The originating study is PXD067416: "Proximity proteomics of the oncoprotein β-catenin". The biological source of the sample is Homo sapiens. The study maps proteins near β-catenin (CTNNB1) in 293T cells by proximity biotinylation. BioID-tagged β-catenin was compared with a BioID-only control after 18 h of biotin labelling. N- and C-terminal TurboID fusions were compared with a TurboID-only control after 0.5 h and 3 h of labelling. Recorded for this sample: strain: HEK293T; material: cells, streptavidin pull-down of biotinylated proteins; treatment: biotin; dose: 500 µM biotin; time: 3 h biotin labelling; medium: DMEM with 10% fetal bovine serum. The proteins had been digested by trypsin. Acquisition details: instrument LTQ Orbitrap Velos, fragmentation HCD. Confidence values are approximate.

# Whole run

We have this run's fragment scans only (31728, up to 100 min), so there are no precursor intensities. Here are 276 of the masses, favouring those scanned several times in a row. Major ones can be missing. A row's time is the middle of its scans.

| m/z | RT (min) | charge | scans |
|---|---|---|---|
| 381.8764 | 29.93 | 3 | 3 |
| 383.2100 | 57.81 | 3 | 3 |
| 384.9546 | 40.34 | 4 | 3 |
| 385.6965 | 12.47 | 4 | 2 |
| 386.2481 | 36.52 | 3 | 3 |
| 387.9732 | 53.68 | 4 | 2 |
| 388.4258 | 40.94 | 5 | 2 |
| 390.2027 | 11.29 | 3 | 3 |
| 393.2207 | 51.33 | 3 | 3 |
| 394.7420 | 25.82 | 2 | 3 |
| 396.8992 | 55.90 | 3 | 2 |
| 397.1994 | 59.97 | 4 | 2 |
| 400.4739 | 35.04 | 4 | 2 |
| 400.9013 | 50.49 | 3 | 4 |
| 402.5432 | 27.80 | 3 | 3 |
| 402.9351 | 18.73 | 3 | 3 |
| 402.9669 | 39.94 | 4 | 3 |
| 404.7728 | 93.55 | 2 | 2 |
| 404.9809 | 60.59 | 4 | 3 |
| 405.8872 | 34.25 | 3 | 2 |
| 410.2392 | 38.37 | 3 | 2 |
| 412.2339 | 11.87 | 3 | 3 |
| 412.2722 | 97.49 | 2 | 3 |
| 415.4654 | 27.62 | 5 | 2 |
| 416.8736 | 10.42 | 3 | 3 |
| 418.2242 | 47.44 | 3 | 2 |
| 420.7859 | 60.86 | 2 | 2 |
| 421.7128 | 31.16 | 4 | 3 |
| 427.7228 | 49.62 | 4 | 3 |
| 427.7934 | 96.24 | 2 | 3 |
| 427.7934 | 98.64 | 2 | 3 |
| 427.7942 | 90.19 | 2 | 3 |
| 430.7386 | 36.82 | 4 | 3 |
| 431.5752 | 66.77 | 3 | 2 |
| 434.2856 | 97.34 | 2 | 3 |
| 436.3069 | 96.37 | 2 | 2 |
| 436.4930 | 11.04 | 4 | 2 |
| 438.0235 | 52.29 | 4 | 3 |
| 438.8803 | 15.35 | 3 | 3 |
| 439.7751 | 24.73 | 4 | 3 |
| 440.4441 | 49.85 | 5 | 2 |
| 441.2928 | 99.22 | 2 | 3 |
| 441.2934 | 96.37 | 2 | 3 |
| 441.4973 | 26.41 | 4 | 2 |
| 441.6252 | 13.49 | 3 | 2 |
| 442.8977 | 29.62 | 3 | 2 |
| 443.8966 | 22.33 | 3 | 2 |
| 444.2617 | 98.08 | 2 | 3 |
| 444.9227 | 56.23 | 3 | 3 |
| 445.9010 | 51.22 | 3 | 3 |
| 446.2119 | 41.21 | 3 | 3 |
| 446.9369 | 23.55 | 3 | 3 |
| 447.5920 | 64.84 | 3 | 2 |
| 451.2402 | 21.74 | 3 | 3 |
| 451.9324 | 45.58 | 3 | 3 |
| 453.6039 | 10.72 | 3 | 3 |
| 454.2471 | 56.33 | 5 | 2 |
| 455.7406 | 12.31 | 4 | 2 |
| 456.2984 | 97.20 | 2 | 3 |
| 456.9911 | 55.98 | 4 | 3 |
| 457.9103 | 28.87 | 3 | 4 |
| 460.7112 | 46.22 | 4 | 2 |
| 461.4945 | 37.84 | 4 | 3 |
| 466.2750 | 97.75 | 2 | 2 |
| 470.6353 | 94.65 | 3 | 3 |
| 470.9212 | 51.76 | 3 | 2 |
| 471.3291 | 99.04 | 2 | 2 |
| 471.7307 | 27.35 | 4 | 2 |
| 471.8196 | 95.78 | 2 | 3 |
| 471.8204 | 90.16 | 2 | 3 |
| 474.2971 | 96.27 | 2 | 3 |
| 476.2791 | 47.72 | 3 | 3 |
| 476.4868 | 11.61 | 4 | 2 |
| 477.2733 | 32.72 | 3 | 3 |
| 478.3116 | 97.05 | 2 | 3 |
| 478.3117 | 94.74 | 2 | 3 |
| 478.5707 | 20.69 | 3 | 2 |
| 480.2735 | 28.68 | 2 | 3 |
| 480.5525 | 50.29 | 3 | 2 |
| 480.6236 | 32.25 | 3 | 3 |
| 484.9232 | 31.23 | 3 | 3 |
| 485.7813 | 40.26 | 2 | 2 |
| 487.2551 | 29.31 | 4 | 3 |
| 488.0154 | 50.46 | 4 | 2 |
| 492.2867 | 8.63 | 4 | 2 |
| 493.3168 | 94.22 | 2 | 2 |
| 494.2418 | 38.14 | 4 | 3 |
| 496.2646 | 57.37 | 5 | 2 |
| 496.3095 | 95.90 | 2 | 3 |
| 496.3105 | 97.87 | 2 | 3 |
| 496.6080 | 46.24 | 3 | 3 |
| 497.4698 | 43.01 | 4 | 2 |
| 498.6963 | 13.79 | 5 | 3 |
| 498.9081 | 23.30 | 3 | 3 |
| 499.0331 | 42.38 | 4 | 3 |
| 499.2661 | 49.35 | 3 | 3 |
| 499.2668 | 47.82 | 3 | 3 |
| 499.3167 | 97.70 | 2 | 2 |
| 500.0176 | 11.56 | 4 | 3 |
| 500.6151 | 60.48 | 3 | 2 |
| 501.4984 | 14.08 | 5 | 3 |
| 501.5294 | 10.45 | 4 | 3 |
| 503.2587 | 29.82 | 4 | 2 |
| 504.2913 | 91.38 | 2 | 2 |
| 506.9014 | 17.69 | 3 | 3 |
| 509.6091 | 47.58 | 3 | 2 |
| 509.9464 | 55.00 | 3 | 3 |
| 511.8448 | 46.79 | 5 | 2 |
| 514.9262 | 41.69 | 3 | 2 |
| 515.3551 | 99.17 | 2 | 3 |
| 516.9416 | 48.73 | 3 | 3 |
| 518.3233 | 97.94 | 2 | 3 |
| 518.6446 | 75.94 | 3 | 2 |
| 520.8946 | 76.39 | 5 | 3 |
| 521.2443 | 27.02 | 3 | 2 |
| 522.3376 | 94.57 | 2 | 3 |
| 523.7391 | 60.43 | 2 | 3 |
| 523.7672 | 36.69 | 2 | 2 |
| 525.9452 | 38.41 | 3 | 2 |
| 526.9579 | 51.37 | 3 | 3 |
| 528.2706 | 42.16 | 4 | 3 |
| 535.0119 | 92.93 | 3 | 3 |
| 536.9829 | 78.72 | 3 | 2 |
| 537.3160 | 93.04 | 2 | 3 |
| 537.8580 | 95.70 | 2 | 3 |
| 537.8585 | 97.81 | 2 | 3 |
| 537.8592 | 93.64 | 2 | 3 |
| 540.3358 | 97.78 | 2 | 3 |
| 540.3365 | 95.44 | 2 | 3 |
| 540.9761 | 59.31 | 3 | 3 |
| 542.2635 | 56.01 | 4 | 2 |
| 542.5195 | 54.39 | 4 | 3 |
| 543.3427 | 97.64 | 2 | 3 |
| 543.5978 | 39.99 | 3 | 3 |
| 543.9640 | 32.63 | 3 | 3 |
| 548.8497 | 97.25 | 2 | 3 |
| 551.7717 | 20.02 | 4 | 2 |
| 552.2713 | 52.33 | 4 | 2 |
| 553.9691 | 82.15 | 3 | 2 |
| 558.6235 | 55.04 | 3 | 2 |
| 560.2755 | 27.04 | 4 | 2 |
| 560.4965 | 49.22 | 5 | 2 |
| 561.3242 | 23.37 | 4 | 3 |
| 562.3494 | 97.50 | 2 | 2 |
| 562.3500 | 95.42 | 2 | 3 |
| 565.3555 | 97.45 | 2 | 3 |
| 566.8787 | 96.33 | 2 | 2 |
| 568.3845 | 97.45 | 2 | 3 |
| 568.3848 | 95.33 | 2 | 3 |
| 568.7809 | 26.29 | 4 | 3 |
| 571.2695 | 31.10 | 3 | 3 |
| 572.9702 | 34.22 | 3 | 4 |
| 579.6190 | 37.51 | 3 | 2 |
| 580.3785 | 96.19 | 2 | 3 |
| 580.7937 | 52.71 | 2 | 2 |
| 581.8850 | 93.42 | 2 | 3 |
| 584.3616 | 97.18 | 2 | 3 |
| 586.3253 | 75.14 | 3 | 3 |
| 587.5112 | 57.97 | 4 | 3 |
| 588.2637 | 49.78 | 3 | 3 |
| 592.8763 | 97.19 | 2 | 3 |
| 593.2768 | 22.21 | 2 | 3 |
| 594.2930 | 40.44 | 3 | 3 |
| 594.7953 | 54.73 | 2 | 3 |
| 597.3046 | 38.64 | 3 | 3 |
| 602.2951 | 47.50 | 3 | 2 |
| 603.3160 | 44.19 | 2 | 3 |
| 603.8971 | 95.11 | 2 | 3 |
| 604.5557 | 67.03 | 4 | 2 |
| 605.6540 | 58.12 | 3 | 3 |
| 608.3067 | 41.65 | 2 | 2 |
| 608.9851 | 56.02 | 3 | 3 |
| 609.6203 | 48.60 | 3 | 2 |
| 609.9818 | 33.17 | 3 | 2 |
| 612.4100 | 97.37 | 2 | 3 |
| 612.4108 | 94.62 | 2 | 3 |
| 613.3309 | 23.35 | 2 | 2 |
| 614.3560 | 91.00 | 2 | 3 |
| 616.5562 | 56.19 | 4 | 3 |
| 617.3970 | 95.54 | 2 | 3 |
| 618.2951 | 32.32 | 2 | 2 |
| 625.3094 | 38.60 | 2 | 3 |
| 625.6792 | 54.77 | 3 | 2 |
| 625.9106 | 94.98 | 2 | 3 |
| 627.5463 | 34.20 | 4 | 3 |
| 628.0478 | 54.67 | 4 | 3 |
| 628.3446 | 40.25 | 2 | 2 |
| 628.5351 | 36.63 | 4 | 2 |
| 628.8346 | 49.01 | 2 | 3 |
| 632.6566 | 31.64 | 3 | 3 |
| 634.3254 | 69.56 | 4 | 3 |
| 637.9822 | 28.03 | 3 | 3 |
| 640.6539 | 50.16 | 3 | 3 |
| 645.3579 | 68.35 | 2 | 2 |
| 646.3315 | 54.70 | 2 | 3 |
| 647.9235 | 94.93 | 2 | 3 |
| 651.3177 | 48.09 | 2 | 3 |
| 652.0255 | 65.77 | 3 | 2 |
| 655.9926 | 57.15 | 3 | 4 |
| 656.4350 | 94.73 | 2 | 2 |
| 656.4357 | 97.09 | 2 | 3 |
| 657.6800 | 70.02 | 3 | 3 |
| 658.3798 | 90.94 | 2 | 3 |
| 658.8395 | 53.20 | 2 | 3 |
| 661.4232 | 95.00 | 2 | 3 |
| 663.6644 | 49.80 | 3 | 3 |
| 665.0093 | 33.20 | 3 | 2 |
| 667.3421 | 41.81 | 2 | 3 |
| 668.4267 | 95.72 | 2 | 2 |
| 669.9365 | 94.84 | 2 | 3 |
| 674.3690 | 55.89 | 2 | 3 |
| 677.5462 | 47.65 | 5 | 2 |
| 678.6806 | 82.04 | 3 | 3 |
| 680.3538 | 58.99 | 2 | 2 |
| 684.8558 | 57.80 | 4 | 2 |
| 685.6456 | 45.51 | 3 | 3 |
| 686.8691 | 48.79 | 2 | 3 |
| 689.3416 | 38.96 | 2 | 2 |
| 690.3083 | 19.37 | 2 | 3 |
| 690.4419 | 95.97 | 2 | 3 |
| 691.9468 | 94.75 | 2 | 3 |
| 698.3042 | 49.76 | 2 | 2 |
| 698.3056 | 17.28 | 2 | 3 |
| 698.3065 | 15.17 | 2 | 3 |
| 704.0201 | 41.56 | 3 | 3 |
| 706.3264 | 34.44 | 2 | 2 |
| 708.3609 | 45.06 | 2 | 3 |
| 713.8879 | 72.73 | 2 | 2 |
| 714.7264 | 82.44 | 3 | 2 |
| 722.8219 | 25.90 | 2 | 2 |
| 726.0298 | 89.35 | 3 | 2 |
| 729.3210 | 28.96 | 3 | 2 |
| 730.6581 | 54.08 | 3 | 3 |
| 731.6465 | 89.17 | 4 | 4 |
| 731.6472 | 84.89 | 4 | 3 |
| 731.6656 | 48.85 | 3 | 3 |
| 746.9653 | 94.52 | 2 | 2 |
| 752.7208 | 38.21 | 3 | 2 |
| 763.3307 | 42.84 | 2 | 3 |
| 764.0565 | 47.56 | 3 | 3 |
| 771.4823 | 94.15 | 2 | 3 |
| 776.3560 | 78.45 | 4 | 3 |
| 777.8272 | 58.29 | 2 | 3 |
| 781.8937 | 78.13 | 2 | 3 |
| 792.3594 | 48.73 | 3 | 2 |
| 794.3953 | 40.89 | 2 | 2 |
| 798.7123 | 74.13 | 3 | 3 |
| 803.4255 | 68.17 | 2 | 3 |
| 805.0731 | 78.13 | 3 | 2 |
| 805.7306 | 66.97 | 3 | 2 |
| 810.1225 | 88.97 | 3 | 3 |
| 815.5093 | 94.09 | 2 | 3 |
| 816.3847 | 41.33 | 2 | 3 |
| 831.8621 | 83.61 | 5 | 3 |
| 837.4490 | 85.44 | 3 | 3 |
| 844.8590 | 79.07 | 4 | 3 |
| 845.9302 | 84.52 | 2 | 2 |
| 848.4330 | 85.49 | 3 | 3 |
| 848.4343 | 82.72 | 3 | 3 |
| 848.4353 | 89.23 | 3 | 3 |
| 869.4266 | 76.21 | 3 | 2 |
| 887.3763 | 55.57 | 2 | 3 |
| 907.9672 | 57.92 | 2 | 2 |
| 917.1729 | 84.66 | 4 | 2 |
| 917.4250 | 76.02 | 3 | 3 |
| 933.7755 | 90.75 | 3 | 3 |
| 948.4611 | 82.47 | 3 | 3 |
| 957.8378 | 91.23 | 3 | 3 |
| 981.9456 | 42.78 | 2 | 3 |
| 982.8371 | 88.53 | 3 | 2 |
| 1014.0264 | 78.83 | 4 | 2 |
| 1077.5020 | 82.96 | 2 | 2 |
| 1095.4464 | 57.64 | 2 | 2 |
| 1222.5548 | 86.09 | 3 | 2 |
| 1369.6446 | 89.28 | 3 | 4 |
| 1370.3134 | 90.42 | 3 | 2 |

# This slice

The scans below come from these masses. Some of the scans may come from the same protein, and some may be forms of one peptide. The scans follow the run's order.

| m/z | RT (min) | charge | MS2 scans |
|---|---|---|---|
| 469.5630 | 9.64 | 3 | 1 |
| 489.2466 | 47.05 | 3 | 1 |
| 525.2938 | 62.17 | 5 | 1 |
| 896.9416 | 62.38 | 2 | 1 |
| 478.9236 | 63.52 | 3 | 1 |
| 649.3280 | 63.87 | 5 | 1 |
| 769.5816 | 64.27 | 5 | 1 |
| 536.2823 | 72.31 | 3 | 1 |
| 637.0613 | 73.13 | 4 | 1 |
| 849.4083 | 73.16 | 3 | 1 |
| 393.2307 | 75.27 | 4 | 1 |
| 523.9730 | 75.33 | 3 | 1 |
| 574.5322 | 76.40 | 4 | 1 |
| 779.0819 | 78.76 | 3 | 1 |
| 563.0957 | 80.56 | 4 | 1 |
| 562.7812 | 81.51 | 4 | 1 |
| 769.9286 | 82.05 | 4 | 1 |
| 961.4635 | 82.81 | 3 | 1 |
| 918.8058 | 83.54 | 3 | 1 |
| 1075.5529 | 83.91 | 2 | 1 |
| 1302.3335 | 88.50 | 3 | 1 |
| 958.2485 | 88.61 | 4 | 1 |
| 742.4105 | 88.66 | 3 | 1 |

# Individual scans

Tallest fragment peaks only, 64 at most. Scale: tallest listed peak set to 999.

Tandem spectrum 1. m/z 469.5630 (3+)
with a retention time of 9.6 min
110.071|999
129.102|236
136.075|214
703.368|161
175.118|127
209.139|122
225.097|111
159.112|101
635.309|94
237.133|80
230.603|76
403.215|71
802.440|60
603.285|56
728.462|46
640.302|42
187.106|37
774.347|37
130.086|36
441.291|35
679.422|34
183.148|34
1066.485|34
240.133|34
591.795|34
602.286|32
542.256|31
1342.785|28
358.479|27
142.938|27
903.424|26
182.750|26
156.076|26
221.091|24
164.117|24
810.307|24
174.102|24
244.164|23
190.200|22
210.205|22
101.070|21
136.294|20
Match: HSVYDTTNRTGR
Reliability: probable, 90%
Next best: none in contention
Peak annotations: 175.118 -> y1, 403.215 -> y7++, 542.256 -> y9++, 591.795 -> y10++, 635.309 -> y11++, 225.097 -> b2, 903.424 -> y8-NH3, 1066.485 -> y9-NH3, 159.112 -> internal SV-CO, 187.106 -> internal SV, 110.071 -> H immonium, 136.075 -> Y immonium

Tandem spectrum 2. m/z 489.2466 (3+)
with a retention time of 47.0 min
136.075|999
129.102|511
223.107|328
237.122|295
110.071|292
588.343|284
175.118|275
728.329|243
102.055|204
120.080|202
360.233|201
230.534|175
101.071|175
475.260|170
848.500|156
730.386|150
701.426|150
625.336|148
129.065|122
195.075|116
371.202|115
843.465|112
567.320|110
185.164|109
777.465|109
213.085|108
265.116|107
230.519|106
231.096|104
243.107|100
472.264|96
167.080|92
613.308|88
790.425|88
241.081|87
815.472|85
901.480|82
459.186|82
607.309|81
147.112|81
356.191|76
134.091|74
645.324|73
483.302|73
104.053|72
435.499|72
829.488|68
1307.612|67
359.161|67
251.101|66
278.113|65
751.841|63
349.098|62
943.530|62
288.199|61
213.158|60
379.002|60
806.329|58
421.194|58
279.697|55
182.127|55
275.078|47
Match: EETYNQLLDKGR
Reliability: confident, 98%
Next best: none in contention
Peak annotations: 175.118 -> y1, 360.233 -> y3, 475.260 -> y4, 588.343 -> y5, 701.426 -> y6, 829.488 -> y7, 943.530 -> y8, 472.264 -> y8++, 241.081 -> b2-H2O, 102.055 -> a1, 231.096 -> a2, 356.191 -> internal NQL, 101.071 -> Q immonium, 136.075 -> Y immonium
Another precursor seems to contribute: RVDPVYIHLAER (3+, m/z 489.94): 371.202 -> b3, 567.320 -> b5, 625.336 -> y5, 730.386 -> b6, 843.465 -> b7, 901.480 -> y7

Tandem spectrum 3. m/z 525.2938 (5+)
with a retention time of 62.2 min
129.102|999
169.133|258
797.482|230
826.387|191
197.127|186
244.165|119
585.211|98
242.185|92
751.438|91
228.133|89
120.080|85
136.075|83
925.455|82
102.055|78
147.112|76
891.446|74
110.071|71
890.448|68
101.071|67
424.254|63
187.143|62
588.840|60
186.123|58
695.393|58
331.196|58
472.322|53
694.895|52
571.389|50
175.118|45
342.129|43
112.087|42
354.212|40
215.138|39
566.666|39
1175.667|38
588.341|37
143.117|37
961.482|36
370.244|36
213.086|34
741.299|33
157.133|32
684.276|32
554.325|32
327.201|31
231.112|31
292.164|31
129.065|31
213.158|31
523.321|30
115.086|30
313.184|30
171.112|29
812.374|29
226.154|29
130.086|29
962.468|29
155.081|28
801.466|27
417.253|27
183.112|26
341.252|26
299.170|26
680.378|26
Match: LKPDEGGEVPVLNVSYKPQKISPK
Reliability: probable, 90%
Next best: none in contention
Peak annotations: 147.112 -> y1, 244.165 -> y2, 331.196 -> y3, 797.482 -> y7, 1175.667 -> y10, 588.341 -> y10++, 694.895 -> y12++, 751.438 -> y13++, 566.666 -> y15+++, 242.185 -> b2, 826.387 -> b8, 925.455 -> b9, 129.102 -> y1-H2O, 130.086 -> y1-NH3, 226.154 -> y2-H2O, 313.184 -> y3-H2O, 327.201 -> internal VLN, 342.129 -> internal PDE, 354.212 -> internal KPQ, 370.244 -> internal QKI, 424.254 -> internal PVLN, 523.321 -> internal PVLNV, 554.325 -> internal PQKIS, 585.211 -> internal PDEGGE, 101.071 -> Q immonium, 102.055 -> E immonium, 136.075 -> Y immonium, 695.393 -> y12++ isotope

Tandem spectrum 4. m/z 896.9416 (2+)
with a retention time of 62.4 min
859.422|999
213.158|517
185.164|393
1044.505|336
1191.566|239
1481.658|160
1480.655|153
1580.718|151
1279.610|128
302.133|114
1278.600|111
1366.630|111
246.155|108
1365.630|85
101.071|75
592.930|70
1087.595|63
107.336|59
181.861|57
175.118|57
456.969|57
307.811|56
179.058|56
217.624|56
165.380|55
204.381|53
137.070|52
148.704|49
Match: VLVDSSFGQPTTQGEAR picked at isotope +1
Reliability: probable, 90%
Next best: none in contention
Peak annotations: 175.118 -> y1, 246.155 -> y2, 859.422 -> y8, 1044.505 -> y10, 1191.566 -> y11, 1278.600 -> y12, 1365.630 -> y13, 1480.655 -> y14, 213.158 -> b2, 185.164 -> a2, 302.133 -> internal VDS, 101.071 -> Q immonium, 1279.610 -> y12 isotope, 1366.630 -> y13 isotope, 1481.658 -> y14 isotope

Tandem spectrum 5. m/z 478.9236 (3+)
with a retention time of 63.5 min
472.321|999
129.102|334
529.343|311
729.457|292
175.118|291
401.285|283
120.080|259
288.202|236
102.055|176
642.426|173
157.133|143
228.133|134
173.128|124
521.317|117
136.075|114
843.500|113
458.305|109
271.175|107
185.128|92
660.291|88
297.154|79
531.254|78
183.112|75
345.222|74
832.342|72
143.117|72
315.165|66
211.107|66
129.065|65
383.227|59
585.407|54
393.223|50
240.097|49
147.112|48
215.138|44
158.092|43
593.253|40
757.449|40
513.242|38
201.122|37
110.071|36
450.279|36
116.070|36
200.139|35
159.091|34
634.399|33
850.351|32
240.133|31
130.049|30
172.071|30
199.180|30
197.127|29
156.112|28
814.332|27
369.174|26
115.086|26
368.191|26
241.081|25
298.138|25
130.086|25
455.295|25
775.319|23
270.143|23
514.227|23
Match: EQKYEDGIALLR
Reliability: confident, 99%
Next best: none in contention
Peak annotations: 175.118 -> y1, 288.202 -> y2, 401.285 -> y3, 472.321 -> y4, 585.407 -> y5, 642.426 -> y6, 757.449 -> y7, 393.223 -> y10+++, 850.351 -> b7, 158.092 -> y1-NH3, 271.175 -> y2-NH3, 455.295 -> y4-NH3, 240.097 -> b2-H2O, 241.081 -> b2-NH3, 368.191 -> b3-H2O, 369.174 -> b3-NH3, 531.254 -> b4-H2O, 660.291 -> b5-H2O, 775.319 -> b6-H2O, 832.342 -> b7-H2O, 102.055 -> a1, 157.133 -> internal IA-CO, 185.128 -> internal IA, 136.075 -> Y immonium

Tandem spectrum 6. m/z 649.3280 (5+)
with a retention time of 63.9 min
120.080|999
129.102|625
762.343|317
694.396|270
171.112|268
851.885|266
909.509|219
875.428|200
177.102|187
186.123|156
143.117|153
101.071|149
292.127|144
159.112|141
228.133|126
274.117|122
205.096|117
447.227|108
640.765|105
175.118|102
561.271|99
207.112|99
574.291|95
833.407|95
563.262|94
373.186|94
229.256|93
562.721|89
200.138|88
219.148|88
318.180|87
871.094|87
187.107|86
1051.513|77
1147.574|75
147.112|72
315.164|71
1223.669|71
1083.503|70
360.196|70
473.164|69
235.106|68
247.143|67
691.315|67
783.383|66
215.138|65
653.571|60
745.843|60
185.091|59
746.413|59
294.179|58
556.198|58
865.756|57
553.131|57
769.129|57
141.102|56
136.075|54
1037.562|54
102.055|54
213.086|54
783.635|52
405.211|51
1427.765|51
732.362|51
Match: IGFSVQPDRLELGKPDNNDGSKLNSNSGAGR
Reliability: probable, 90%
Next best: none in contention
Peak annotations: 175.118 -> y1, 360.196 -> y4, 447.227 -> y5, 561.271 -> y6, 762.343 -> y8, 875.428 -> y9, 1147.574 -> y12, 574.291 -> y12++, 745.843 -> y15++, 851.885 -> y17++, 871.094 -> y25+++, 171.112 -> b2, 318.180 -> b3, 405.211 -> b4, 143.117 -> a2, 274.117 -> internal GFS-H2O, 292.127 -> internal GFS, 315.164 -> internal SVQ, 556.198 -> internal PDNND, 101.071 -> Q immonium, 102.055 -> E immonium, 120.080 -> F immonium

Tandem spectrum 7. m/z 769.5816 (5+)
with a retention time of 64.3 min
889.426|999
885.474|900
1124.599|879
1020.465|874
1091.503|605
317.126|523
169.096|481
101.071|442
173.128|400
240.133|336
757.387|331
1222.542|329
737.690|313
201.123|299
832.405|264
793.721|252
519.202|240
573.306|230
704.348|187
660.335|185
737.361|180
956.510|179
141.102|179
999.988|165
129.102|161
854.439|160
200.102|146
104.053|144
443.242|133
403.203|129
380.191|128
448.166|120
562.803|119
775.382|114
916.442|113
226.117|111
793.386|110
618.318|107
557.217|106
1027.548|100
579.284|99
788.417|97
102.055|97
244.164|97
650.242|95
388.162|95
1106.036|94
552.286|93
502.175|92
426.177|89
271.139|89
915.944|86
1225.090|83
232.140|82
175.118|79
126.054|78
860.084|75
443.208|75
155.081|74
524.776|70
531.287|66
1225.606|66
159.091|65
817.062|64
Match: SLPQGHFQERPETHSVPAPGGPAAQAAPAAPGLSLGEGR picked at isotope +1
Reliability: unlikely, 15%
Next best: SLPQGHFQERPETHSVPAPGGPAAQ[Deamidated]AAPAAPGLSLGEGR (unlikely, 10%); SLPQGHFQ[Deamidated]ERPETHSVPAPGGPAAQAAPAAPGLSLGEGR (unlikely, 5%); SLPQ[Deamidated]GHFQERPETHSVPAPGGPAAQAAPAAPGLSLGEGR (unlikely, 5%); another sequence or form (likely, 65%)
Peak annotations (best match): 175.118 -> y1, 232.140 -> y2, 531.287 -> y5, 618.318 -> y6, 788.417 -> y8, 885.474 -> y9, 443.242 -> y9++, 956.510 -> y10, 1027.548 -> y11, 1124.599 -> y12, 562.803 -> y12++, 201.123 -> b2, 915.944 -> b16++, 999.988 -> b18++, 737.361 -> b21+++, 793.386 -> b23+++, 1225.090 -> b24++, 817.062 -> b24+++, 173.128 -> a2, 226.117 -> internal APG, 240.133 -> internal PAA, 271.139 -> internal AAQ, 380.191 -> internal PAPGG, 101.071 -> Q immonium, 102.055 -> E immonium, 737.690 -> b21+++ isotope, 793.721 -> b23+++ isotope, 916.442 -> b16++ isotope, 1225.606 -> b24++ isotope

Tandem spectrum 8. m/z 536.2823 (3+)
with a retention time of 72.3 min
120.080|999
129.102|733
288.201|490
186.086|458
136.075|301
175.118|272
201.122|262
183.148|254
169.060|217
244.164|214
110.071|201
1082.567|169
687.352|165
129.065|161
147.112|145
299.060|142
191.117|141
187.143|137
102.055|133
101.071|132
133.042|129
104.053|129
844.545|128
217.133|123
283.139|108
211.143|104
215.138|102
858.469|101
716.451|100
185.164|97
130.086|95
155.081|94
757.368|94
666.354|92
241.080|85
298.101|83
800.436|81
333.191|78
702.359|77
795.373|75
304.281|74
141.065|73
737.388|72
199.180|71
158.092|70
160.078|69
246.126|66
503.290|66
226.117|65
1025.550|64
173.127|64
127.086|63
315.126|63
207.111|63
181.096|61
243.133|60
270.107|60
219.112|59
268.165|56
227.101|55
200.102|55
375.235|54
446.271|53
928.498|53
Match: GQEPLGPGALHFDLR
Reliability: confident, 98%
Next best: none in contention
Peak annotations: 175.118 -> y1, 288.201 -> y2, 687.352 -> y5, 800.436 -> y6, 928.498 -> y8, 1025.550 -> y9, 1082.567 -> y10, 186.086 -> b2, 315.126 -> b3, 169.060 -> b2-NH3, 298.101 -> b3-NH3, 158.092 -> a2, 226.117 -> internal PGA, 268.165 -> internal PLG, 283.139 -> internal GPGA, 101.071 -> Q immonium, 102.055 -> E immonium, 110.071 -> H immonium, 120.080 -> F immonium

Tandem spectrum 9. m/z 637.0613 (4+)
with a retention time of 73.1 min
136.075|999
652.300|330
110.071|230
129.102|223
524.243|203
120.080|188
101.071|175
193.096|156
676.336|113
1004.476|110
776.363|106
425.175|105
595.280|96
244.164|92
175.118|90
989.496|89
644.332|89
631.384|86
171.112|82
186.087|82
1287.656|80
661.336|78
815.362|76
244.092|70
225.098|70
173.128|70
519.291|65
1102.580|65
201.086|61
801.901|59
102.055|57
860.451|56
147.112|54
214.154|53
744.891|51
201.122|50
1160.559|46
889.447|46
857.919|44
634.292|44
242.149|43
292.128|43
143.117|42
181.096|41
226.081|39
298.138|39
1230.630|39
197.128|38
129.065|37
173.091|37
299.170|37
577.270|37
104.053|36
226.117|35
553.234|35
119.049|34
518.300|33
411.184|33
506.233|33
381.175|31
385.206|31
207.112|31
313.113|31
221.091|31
Match: HSAEVAGYQDSIGQLENDLRNTK
Reliability: confident, 99%
Next best: none in contention
Peak annotations: 147.112 -> y1, 518.300 -> y4, 631.384 -> y5, 860.451 -> y7, 989.496 -> y8, 1102.580 -> y9, 1230.630 -> y10, 1287.656 -> y11, 644.332 -> y11++, 801.901 -> y14++, 225.098 -> b2, 425.175 -> b4, 524.243 -> b5, 595.280 -> b6, 652.300 -> b7, 815.362 -> b8, 129.102 -> y1-H2O, 173.091 -> y3-NH3++, 506.233 -> b5-H2O, 577.270 -> b6-H2O, 634.292 -> b7-H2O, 129.065 -> internal AG, 143.117 -> internal VA-CO, 171.112 -> internal VA, 173.128 -> internal SI-CO, 186.087 -> internal GQ, 193.096 -> internal GY-CO, 201.086 -> internal AE, 201.122 -> internal SI, 214.154 -> internal QL-CO, 221.091 -> internal GY, 242.149 -> internal QL, 244.092 -> internal QD, 292.128 -> internal YQ, 299.170 -> internal IGQ, 101.071 -> Q immonium, 102.055 -> E immonium, 110.071 -> H immonium, 136.075 -> Y immonium

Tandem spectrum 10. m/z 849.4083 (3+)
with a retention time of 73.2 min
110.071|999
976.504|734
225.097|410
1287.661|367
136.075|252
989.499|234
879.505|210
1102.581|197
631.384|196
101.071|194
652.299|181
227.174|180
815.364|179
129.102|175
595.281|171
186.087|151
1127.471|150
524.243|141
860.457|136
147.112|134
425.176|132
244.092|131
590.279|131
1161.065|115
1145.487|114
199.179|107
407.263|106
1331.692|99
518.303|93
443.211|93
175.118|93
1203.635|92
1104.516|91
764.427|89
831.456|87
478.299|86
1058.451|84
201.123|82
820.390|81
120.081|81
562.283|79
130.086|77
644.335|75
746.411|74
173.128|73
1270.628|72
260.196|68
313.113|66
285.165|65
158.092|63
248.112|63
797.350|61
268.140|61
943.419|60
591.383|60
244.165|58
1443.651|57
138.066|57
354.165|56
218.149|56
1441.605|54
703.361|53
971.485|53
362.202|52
Match: HSAEVAGYQDSIGQLENDLRNTK picked at isotope +1
Reliability: probable, 90%
Next best: none in contention
Peak annotations: 147.112 -> y1, 362.202 -> y3, 518.303 -> y4, 631.384 -> y5, 746.411 -> y6, 860.457 -> y7, 989.499 -> y8, 1102.581 -> y9, 1287.661 -> y11, 644.335 -> y11++, 1161.065 -> y21++, 225.097 -> b2, 425.176 -> b4, 524.243 -> b5, 595.281 -> b6, 652.299 -> b7, 815.364 -> b8, 943.419 -> b9, 1058.451 -> b10, 1145.487 -> b11, 1443.651 -> b14, 129.102 -> y1-H2O, 130.086 -> y1-NH3, 971.485 -> y8-H2O, 1270.628 -> y11-NH3, 797.350 -> b8-H2O, 1127.471 -> b11-H2O, 268.140 -> a3, 158.092 -> internal GQ-CO, 173.128 -> internal SI-CO, 186.087 -> internal GQ, 201.123 -> internal SI, 244.092 -> internal QD, 101.071 -> Q immonium, 110.071 -> H immonium, 136.075 -> Y immonium

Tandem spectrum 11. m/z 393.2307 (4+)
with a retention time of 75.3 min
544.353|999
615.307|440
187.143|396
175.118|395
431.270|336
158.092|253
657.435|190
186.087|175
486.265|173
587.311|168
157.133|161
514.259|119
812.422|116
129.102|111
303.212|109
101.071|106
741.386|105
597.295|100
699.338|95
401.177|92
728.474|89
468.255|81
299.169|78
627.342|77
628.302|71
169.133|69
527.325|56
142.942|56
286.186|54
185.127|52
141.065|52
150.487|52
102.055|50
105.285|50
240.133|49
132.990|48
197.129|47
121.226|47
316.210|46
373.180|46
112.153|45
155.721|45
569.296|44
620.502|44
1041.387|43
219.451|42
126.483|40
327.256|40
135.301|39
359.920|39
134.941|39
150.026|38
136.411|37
Match: TLRDEINAILQKR
Reliability: confident, 99%
Next best: none in contention
Peak annotations: 175.118 -> y1, 303.212 -> y2, 431.270 -> y3, 544.353 -> y4, 657.435 -> y5, 728.474 -> y6, 486.265 -> b4, 615.307 -> b5, 158.092 -> y1-NH3, 286.186 -> y2-NH3, 527.325 -> y4-NH3, 197.129 -> b2-H2O, 468.255 -> b4-H2O, 597.295 -> b5-H2O, 187.143 -> a2, 587.311 -> a5, 157.133 -> internal AI-CO, 185.127 -> internal AI, 186.087 -> internal NA, 299.169 -> internal INA, 401.177 -> internal RDE, 514.259 -> internal LRDE, 101.071 -> Q immonium, 102.055 -> E immonium

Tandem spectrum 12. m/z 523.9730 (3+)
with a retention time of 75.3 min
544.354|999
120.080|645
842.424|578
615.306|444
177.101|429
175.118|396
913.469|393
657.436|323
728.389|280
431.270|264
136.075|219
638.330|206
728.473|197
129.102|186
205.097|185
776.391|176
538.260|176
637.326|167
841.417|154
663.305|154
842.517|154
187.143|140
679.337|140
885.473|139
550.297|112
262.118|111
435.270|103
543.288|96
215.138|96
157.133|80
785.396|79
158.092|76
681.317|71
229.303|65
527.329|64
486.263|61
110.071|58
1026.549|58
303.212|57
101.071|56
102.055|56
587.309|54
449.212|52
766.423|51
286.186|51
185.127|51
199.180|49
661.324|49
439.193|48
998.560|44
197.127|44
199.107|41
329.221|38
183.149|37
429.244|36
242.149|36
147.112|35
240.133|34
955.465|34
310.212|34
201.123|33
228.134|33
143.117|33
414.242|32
Same neutral mass as scan 11, at another charge and at about the same time. Recurring here: scan 11's b4, b5, y1, y2, y3, y4, y5 and y6.
Match: TLRDEINAILQKR
Reliability: confident, 99%
Next best: none in contention
Peak annotations: 175.118 -> y1, 303.212 -> y2, 431.270 -> y3, 544.354 -> y4, 657.436 -> y5, 329.221 -> y5++, 728.473 -> y6, 842.517 -> y7, 215.138 -> b2, 486.263 -> b4, 615.306 -> b5, 728.389 -> b6, 842.424 -> b7, 913.469 -> b8, 1026.549 -> b9, 158.092 -> y1-NH3, 286.186 -> y2-NH3, 414.242 -> y3-NH3, 527.329 -> y4-NH3, 197.127 -> b2-H2O, 187.143 -> a2, 587.309 -> a5, 885.473 -> a8, 998.560 -> a9, 157.133 -> internal AI-CO, 185.127 -> internal AI, 228.134 -> internal IN, 242.149 -> internal LQ, 101.071 -> Q immonium, 102.055 -> E immonium

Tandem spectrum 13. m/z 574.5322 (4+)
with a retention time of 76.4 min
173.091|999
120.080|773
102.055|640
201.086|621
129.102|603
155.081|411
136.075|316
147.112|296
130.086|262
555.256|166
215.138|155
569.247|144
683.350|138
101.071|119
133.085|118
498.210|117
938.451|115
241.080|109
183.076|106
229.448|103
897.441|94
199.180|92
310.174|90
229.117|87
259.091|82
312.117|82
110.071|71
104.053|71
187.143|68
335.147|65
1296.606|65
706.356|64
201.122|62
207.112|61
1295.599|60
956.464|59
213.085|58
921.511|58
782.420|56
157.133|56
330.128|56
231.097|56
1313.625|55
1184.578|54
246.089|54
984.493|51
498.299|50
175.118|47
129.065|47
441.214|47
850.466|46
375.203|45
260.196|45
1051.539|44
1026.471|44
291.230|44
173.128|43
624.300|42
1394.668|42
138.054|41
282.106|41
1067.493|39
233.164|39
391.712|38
Match: AEEAEELRLDLEDVKNMYK
Reliability: confident, 99%
Next best: none in contention
Peak annotations: 147.112 -> y1, 310.174 -> y2, 441.214 -> y3, 555.256 -> y4, 683.350 -> y5, 782.420 -> y6, 391.712 -> y6++, 897.441 -> y7, 201.086 -> b2, 330.128 -> b3, 129.102 -> y1-H2O, 130.086 -> y1-NH3, 183.076 -> b2-H2O, 312.117 -> b3-H2O, 173.091 -> a2, 201.122 -> internal LD-CO, 229.117 -> internal LD, 231.097 -> internal EE-CO, 241.080 -> internal EE-H2O, 246.089 -> internal NM, 259.091 -> internal EE, 498.299 -> internal LRLD, 102.055 -> E immonium, 104.053 -> M immonium, 136.075 -> Y immonium

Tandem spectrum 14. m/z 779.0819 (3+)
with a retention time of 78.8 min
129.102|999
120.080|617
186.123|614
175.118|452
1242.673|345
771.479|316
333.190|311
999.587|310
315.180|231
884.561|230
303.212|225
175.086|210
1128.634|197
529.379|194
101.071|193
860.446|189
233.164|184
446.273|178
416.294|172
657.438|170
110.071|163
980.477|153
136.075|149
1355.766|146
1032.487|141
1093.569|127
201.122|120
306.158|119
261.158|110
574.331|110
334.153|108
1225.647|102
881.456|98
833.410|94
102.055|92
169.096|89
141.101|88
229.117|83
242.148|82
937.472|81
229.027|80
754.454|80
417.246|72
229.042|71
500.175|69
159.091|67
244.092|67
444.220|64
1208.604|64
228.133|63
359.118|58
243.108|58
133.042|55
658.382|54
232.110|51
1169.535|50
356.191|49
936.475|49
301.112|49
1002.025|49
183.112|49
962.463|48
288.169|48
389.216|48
Match: GKFLQGDSFLNEDLNQLIKR
Reliability: confident, 99%
Next best: none in contention
Peak annotations: 175.118 -> y1, 303.212 -> y2, 416.294 -> y3, 529.379 -> y4, 657.438 -> y5, 771.479 -> y6, 884.561 -> y7, 999.587 -> y8, 1128.634 -> y9, 1242.673 -> y10, 1355.766 -> y11, 881.456 -> y15++, 1002.025 -> y17++, 186.123 -> b2, 333.190 -> b3, 446.273 -> b4, 574.331 -> b5, 833.410 -> b8, 980.477 -> b9, 1093.569 -> b10, 754.454 -> y6-NH3, 1225.647 -> y10-NH3, 936.475 -> y16-H2O++, 169.096 -> b2-NH3, 315.180 -> b3-H2O, 962.463 -> b9-H2O, 201.122 -> internal DL-CO, 228.133 -> internal LN, 229.117 -> internal DL, 233.164 -> internal FL-CO, 242.148 -> internal LQ, 243.108 -> internal NQ, 244.092 -> internal NE, 261.158 -> internal FL, 301.112 -> internal QGD, 356.191 -> internal LNQ, 359.118 -> internal NED, 389.216 -> internal FLQ, 101.071 -> Q immonium, 102.055 -> E immonium, 120.080 -> F immonium

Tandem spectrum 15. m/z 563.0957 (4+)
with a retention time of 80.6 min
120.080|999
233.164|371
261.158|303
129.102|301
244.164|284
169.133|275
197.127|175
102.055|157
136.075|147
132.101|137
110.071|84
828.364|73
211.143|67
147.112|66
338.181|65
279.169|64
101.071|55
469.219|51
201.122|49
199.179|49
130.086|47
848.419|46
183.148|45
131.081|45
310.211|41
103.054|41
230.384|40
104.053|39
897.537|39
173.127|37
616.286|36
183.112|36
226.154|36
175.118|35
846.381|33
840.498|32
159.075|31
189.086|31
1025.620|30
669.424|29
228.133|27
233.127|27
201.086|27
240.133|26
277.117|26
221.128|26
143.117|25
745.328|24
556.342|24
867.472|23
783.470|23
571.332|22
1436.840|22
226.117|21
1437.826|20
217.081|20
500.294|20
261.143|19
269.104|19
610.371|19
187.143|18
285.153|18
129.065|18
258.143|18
Match: FLIPVLNGLEKKEVIQALPK
Reliability: probable, 90%
Next best: none in contention
Peak annotations: 147.112 -> y1, 244.164 -> y2, 556.342 -> y5, 669.424 -> y6, 897.537 -> y8, 1025.620 -> y9, 840.498 -> y15++, 261.158 -> b2, 129.102 -> y1-H2O, 130.086 -> y1-NH3, 226.154 -> y2-H2O, 233.164 -> a2, 169.133 -> internal PV-CO, 183.148 -> internal IP-CO, 197.127 -> internal PV, 211.143 -> internal IP, 228.133 -> internal LN, 240.133 -> internal EK-H2O, 258.143 -> internal EK, 285.153 -> internal LNG, 310.211 -> internal IPV, 101.071 -> Q immonium, 102.055 -> E immonium, 120.080 -> F immonium

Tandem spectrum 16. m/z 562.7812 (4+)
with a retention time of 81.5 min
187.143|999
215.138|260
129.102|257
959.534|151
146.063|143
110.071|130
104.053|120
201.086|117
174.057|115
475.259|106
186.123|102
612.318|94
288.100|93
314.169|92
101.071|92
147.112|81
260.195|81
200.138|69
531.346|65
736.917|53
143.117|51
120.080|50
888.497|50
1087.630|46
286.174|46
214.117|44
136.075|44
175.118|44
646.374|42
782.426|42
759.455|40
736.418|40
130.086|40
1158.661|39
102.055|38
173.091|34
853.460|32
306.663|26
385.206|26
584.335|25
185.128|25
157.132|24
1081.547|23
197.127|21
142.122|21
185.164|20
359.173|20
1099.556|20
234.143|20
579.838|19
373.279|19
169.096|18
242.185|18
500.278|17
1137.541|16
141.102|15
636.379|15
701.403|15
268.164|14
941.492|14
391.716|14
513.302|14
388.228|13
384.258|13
Match: [Acetyl]-MNVIDHVRDMAAAGLHSNVR
Reliability: probable, 90%
Next best: none in contention
Peak annotations: 175.118 -> y1, 388.228 -> y3, 475.259 -> y4, 612.318 -> y5, 306.663 -> y5++, 782.426 -> y7, 391.716 -> y7++, 853.460 -> y8, 174.057 -> b1, 288.100 -> b2, 146.063 -> a1, 359.173 -> a3, 214.117 -> internal AAA, 104.053 -> M immonium, 110.071 -> H immonium
Another precursor seems to contribute: TLAEIAKAELDGTILK (3+, m/z 562.66): 147.112 -> y1, 215.138 -> b2, 260.195 -> y2, 286.174 -> b3, 373.279 -> y3, 531.346 -> y5, 646.374 -> y6, 759.455 -> y7, 888.497 -> y8, 959.534 -> y9, 1087.630 -> y10, 1158.661 -> y11

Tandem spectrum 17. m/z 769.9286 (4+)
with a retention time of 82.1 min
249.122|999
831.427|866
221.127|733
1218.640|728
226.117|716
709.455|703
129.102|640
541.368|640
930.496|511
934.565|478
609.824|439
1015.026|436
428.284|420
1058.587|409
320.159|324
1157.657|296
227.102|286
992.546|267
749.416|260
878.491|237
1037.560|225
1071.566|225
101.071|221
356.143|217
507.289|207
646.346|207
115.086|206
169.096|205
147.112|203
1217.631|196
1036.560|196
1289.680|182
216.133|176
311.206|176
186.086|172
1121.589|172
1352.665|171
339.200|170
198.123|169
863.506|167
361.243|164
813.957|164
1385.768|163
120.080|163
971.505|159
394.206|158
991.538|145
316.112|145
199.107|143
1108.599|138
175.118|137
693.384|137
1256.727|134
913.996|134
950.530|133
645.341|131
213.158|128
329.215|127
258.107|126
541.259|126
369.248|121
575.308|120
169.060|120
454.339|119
Match: SKLVLPAPQISDAELQEVVKVGQASEIAR picked at isotope +1
Reliability: probable, 90%
Next best: none in contention
Peak annotations: 175.118 -> y1, 575.308 -> y5, 646.346 -> y6, 831.427 -> y8, 930.496 -> y9, 1058.587 -> y10, 1157.657 -> y11, 1256.727 -> y12, 1385.768 -> y13, 693.384 -> y13++, 813.957 -> y15++, 913.996 -> y17++, 971.505 -> y18++, 1015.026 -> y19++, 1071.566 -> y20++, 216.133 -> b2, 329.215 -> b3, 428.284 -> b4, 541.368 -> b5, 709.455 -> b7, 934.565 -> b9, 198.123 -> b2-H2O, 199.107 -> b2-NH3, 311.206 -> b3-H2O, 169.096 -> internal PA, 186.086 -> internal GQ, 213.158 -> internal LV, 226.117 -> internal PQ, 258.107 -> internal QE, 316.112 -> internal DAE, 339.200 -> internal PQI, 394.206 -> internal PAPQ, 454.339 -> internal KLVL, 507.289 -> internal PAPQI, 541.259 -> internal PQISD, 101.071 -> Q immonium

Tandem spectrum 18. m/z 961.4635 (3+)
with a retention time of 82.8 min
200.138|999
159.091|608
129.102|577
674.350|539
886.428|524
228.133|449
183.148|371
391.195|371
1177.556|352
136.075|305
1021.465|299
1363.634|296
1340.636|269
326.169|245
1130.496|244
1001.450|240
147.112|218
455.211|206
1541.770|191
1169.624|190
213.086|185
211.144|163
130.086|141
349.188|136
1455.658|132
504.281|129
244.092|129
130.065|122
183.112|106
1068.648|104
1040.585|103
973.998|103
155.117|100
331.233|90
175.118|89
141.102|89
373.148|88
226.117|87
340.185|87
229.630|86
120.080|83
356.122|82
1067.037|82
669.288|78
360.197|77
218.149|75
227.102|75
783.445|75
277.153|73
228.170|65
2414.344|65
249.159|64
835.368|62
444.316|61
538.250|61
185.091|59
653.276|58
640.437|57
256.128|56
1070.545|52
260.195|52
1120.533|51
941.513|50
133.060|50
Match: VKVWGNVGTVEWADPIEDPDPEVMAK picked at isotope +1
Reliability: probable, 90%
Next best: none in contention
Peak annotations: 147.112 -> y1, 218.149 -> y2, 349.188 -> y3, 674.350 -> y6, 886.428 -> y8, 1001.450 -> y9, 1130.496 -> y10, 1340.636 -> y12, 1455.658 -> y13, 1021.465 -> y18++, 228.170 -> b2, 783.445 -> b7, 941.513 -> b9, 1040.585 -> b10, 1169.624 -> b11, 1541.770 -> b14, 129.102 -> y1-H2O, 130.086 -> y1-NH3, 200.138 -> y2-H2O, 211.144 -> b2-NH3, 155.117 -> b3-H2O++, 326.169 -> internal DPI, 340.185 -> internal PIE, 373.148 -> internal WAD, 455.211 -> internal DPIE, 538.250 -> internal PDPEV, 669.288 -> internal PDPEVM, 159.091 -> W immonium

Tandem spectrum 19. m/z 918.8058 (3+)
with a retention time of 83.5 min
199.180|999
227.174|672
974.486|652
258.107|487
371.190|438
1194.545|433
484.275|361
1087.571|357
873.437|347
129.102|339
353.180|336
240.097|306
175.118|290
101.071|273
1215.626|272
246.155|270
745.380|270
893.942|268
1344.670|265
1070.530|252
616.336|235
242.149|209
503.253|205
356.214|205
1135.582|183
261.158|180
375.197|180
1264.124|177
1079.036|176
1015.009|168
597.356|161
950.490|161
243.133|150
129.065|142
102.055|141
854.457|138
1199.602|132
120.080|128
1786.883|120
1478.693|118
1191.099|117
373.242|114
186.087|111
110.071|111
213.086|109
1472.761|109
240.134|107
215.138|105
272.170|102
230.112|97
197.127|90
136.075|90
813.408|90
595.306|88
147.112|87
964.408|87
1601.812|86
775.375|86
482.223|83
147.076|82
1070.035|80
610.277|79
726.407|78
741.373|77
Match: LLEQLQEIGQEKEQLTQELQEAR picked at isotope +1
Reliability: probable, 90%
Next best: none in contention
Peak annotations: 175.118 -> y1, 246.155 -> y2, 375.197 -> y3, 503.253 -> y4, 616.336 -> y5, 745.380 -> y6, 873.437 -> y7, 974.486 -> y8, 1087.571 -> y9, 1215.626 -> y10, 1344.670 -> y11, 1472.761 -> y12, 1601.812 -> y13, 1786.883 -> y15, 893.942 -> y15++, 950.490 -> y16++, 1015.009 -> y17++, 1079.036 -> y18++, 1135.582 -> y19++, 1199.602 -> y20++, 1264.124 -> y21++, 227.174 -> b2, 356.214 -> b3, 484.275 -> b4, 597.356 -> b5, 854.457 -> b7, 1070.035 -> y18-H2O++, 1191.099 -> y20-NH3++, 199.180 -> a2, 186.087 -> internal GQ, 197.127 -> internal LT-H2O, 215.138 -> internal LT, 230.112 -> internal TQ, 240.097 -> internal EQ-H2O, 242.149 -> internal QL, 243.133 -> internal LE, 258.107 -> internal EQ, 353.180 -> internal LEQ-H2O, 371.190 -> internal LEQ, 101.071 -> Q immonium, 102.055 -> E immonium, 1070.530 -> y18-H2O++ isotope

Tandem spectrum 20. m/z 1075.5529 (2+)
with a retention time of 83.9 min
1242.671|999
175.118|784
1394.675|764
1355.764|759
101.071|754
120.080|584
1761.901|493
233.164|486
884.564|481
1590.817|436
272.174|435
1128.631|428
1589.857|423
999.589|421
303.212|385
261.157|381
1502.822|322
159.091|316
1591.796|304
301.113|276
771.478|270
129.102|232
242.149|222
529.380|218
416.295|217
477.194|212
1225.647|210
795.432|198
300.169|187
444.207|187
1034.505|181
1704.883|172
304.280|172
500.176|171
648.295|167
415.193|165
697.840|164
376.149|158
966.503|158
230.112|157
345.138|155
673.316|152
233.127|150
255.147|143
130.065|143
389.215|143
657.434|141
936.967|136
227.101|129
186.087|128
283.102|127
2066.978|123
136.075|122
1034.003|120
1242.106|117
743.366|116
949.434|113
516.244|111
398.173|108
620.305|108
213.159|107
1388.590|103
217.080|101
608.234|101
Compared with scan 14, this peptide measures about 185.13 Da lighter. Shared peaks include that scan's y4, y5, y6, y7, y8, y9, y10 and y11.
Match: FLQGDSFLNEDLNQLIKR
Reliability: probable, 90%
Next best: none in contention
Peak annotations: 175.118 -> y1, 303.212 -> y2, 416.295 -> y3, 529.380 -> y4, 657.434 -> y5, 771.478 -> y6, 884.564 -> y7, 999.589 -> y8, 1128.631 -> y9, 1242.671 -> y10, 1355.764 -> y11, 1502.822 -> y12, 1589.857 -> y13, 795.432 -> y13++, 1704.883 -> y14, 1761.901 -> y15, 261.157 -> b2, 389.215 -> b3, 648.295 -> b6, 1225.647 -> y10-NH3, 936.967 -> y16-NH3++, 233.164 -> a2, 620.305 -> a6, 186.087 -> internal QG, 242.149 -> internal LQ, 301.113 -> internal QGD, 101.071 -> Q immonium, 120.080 -> F immonium

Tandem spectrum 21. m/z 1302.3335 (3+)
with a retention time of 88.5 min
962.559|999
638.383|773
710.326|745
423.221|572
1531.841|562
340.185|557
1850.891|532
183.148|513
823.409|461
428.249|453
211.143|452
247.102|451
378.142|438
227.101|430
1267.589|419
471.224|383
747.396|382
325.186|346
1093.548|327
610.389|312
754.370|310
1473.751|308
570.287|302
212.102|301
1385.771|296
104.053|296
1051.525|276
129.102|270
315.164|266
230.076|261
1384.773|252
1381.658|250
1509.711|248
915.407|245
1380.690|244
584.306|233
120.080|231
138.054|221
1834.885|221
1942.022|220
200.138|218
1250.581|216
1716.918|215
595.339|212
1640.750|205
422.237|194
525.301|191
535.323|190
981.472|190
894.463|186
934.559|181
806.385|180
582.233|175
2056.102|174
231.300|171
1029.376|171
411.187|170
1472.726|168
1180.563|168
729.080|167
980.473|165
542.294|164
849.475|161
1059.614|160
Match: AKDIPIPNLPPLDFPSPELPLMELSEDILKGFMNN
Reliability: confident, 99%
Next best: none in contention
Peak annotations: 247.102 -> y2, 378.142 -> y3, 582.233 -> y5, 710.326 -> y6, 823.409 -> y7, 1051.525 -> y9, 1180.563 -> y10, 1267.589 -> y11, 1380.690 -> y12, 1509.711 -> y13, 1640.750 -> y14, 1850.891 -> y16, 200.138 -> b2, 315.164 -> b3, 428.249 -> b4, 525.301 -> b5, 638.383 -> b6, 849.475 -> b8, 962.559 -> b9, 1059.614 -> b10, 1384.773 -> b13, 1531.841 -> b14, 1942.022 -> b18, 230.076 -> y2-NH3, 806.385 -> y7-NH3, 1250.581 -> y11-NH3, 610.389 -> a6, 934.559 -> a9, 183.148 -> internal IP-CO, 211.143 -> internal IP, 212.102 -> internal PN, 227.101 -> internal PE, 325.186 -> internal IPN, 340.185 -> internal PEL, 411.187 -> internal PSPE, 422.237 -> internal PIPN, 423.221 -> internal PPLD, 471.224 -> internal PLME, 535.323 -> internal PIPNL, 570.287 -> internal PPLDF, 584.306 -> internal PLMEL, 104.053 -> M immonium, 120.080 -> F immonium, 1385.771 -> b13 isotope

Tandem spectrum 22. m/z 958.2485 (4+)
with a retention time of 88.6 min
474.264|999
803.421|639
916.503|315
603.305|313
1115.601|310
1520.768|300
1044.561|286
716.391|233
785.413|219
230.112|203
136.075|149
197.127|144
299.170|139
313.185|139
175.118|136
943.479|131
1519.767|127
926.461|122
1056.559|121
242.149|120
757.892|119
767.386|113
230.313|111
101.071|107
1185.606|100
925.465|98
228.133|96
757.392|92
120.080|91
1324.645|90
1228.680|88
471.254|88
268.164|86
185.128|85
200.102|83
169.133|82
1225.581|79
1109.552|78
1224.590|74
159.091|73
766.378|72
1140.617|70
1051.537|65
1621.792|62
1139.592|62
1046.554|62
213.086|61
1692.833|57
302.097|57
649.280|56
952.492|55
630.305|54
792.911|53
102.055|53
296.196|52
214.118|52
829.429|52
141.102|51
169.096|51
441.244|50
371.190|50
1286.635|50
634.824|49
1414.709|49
Match: IASAQTNVSALETQVAAAVQALADDYLAQLSLEPTTR
Reliability: confident, 99%
Next best: none in contention
Peak annotations: 175.118 -> y1, 474.264 -> y4, 603.305 -> y5, 716.391 -> y6, 803.421 -> y7, 916.503 -> y8, 1044.561 -> y9, 1115.601 -> y10, 1228.680 -> y11, 1621.792 -> y14, 1692.833 -> y15, 185.128 -> b2, 471.254 -> b5, 785.413 -> b8, 943.479 -> b10, 1056.559 -> b11, 1185.606 -> b12, 1414.709 -> b14, 925.465 -> b10-H2O, 200.102 -> internal AQ, 214.118 -> internal NV, 228.133 -> internal QV, 230.112 -> internal QT, 242.149 -> internal QL, 299.170 -> internal QVA, 302.097 -> internal ADD, 313.185 -> internal QAL, 371.190 -> internal ALAD, 101.071 -> Q immonium, 102.055 -> E immonium, 136.075 -> Y immonium

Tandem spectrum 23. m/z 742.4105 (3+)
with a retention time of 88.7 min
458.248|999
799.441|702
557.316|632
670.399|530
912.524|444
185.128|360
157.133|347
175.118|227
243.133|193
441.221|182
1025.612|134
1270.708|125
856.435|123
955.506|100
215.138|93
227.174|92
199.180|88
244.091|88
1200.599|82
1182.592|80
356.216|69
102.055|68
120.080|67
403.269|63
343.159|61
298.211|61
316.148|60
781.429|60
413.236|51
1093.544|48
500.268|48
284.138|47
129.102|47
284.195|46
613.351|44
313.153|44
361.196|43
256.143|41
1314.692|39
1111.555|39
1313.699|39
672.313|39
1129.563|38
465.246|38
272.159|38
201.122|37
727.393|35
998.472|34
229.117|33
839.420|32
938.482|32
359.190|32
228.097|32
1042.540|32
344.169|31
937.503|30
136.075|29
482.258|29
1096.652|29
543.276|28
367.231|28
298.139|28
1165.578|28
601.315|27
Match: ALLDSLNEVSSALLELVPWR
Reliability: confident, 99%
Next best: none in contention
Peak annotations: 175.118 -> y1, 361.196 -> y2, 458.248 -> y3, 557.316 -> y4, 670.399 -> y5, 799.441 -> y6, 912.524 -> y7, 1025.612 -> y8, 1096.652 -> y9, 1270.708 -> y11, 185.128 -> b2, 298.211 -> b3, 413.236 -> b4, 500.268 -> b5, 613.351 -> b6, 727.393 -> b7, 856.435 -> b8, 955.506 -> b9, 1042.540 -> b10, 1129.563 -> b11, 1200.599 -> b12, 1313.699 -> b13, 344.169 -> y2-NH3, 441.221 -> y3-NH3, 781.429 -> y6-H2O, 482.258 -> b5-H2O, 938.482 -> b9-NH3, 1111.555 -> b11-H2O, 1182.592 -> b12-H2O, 157.133 -> a2, 199.180 -> internal LL-CO, 201.122 -> internal SL, 215.138 -> internal LE-CO, 227.174 -> internal LL, 229.117 -> internal LD, 243.133 -> internal LE, 244.091 -> internal NE, 256.143 -> internal PW-CO, 272.159 -> internal SAL, 284.138 -> internal PW, 298.139 -> internal LDS-H2O, 316.148 -> internal LDS, 343.159 -> internal NEV, 356.216 -> internal LLE, 359.190 -> internal SSAL, 102.055 -> E immonium, 1314.692 -> b13 isotope

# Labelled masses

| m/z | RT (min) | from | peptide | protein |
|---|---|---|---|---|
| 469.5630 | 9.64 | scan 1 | HSVYDTTNRTGR | DST |
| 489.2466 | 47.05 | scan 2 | EETYNQLLDKGR | MACF1 |
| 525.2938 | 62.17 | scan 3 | LKPDEGGEVPVLNVSYKPQKISPK | ABCE1 |
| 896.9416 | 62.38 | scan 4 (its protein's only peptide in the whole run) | VLVDSSFGQPTTQGEAR picked at isotope +1 | CPSF1 (rests on one peptide) |
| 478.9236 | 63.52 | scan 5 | EQKYEDGIALLR | ANAPC7 |
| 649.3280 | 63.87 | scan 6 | IGFSVQPDRLELGKPDNNDGSKLNSNSGAGR | UBR5 |
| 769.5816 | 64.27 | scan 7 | SLPQGHFQERPETHSVPAPGGPAAQAAPAAPGLSLGEGR picked at isotope +1 (only a guess) | TTF2, if the peptide is right |
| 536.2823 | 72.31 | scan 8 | GQEPLGPGALHFDLR | TCF25 |
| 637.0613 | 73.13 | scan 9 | HSAEVAGYQDSIGQLENDLRNTK | INA |
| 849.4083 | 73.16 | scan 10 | HSAEVAGYQDSIGQLENDLRNTK picked at isotope +1 | INA |
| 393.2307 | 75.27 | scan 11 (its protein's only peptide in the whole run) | TLRDEINAILQKR | MTR (rests on one peptide) |
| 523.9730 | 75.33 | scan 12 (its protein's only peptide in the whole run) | TLRDEINAILQKR | MTR (rests on one peptide) |
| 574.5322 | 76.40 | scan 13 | AEEAEELRLDLEDVKNMYK | TMF1 |
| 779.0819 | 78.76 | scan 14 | GKFLQGDSFLNEDLNQLIKR | NOC3L |
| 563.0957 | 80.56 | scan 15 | FLIPVLNGLEKKEVIQALPK | SYMPK |
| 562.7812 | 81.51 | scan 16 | [Acetyl]-MNVIDHVRDMAAAGLHSNVR | ANAPC7 |
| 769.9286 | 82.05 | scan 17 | SKLVLPAPQISDAELQEVVKVGQASEIAR picked at isotope +1 | CDC5L |
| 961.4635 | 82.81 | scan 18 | VKVWGNVGTVEWADPIEDPDPEVMAK picked at isotope +1 | SYNCRIP |
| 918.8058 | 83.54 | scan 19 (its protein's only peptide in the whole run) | LLEQLQEIGQEKEQLTQELQEAR picked at isotope +1 | GRIPAP1 (rests on one peptide) |
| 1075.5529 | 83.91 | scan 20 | FLQGDSFLNEDLNQLIKR | NOC3L |
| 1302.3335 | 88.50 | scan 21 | AKDIPIPNLPPLDFPSPELPLMELSEDILKGFMNN | NRBF2 |
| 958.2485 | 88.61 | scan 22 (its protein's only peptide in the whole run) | IASAQTNVSALETQVAAAVQALADDYLAQLSLEPTTR | TRO (rests on one peptide) |
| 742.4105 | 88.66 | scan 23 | ALLDSLNEVSSALLELVPWR | DST |

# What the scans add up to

- Scans 1 and 23: 2 peptides of Dystonin (DST, Q03001). These scans cover residues 5774-5793 and 6758-6769 of its 7570 residues.
- Scans 5 and 16: 2 peptides of Anaphase-promoting complex subunit 7 (ANAPC7, Q9UJX3). These scans cover residues 1-20 and 455-466 of its 565 residues.
- Scans 14 and 20: 2 peptides of Nucleolar complex protein 3 homolog (NOC3L, Q8WTT2). These scans cover residues 759-778 of its 800 residues.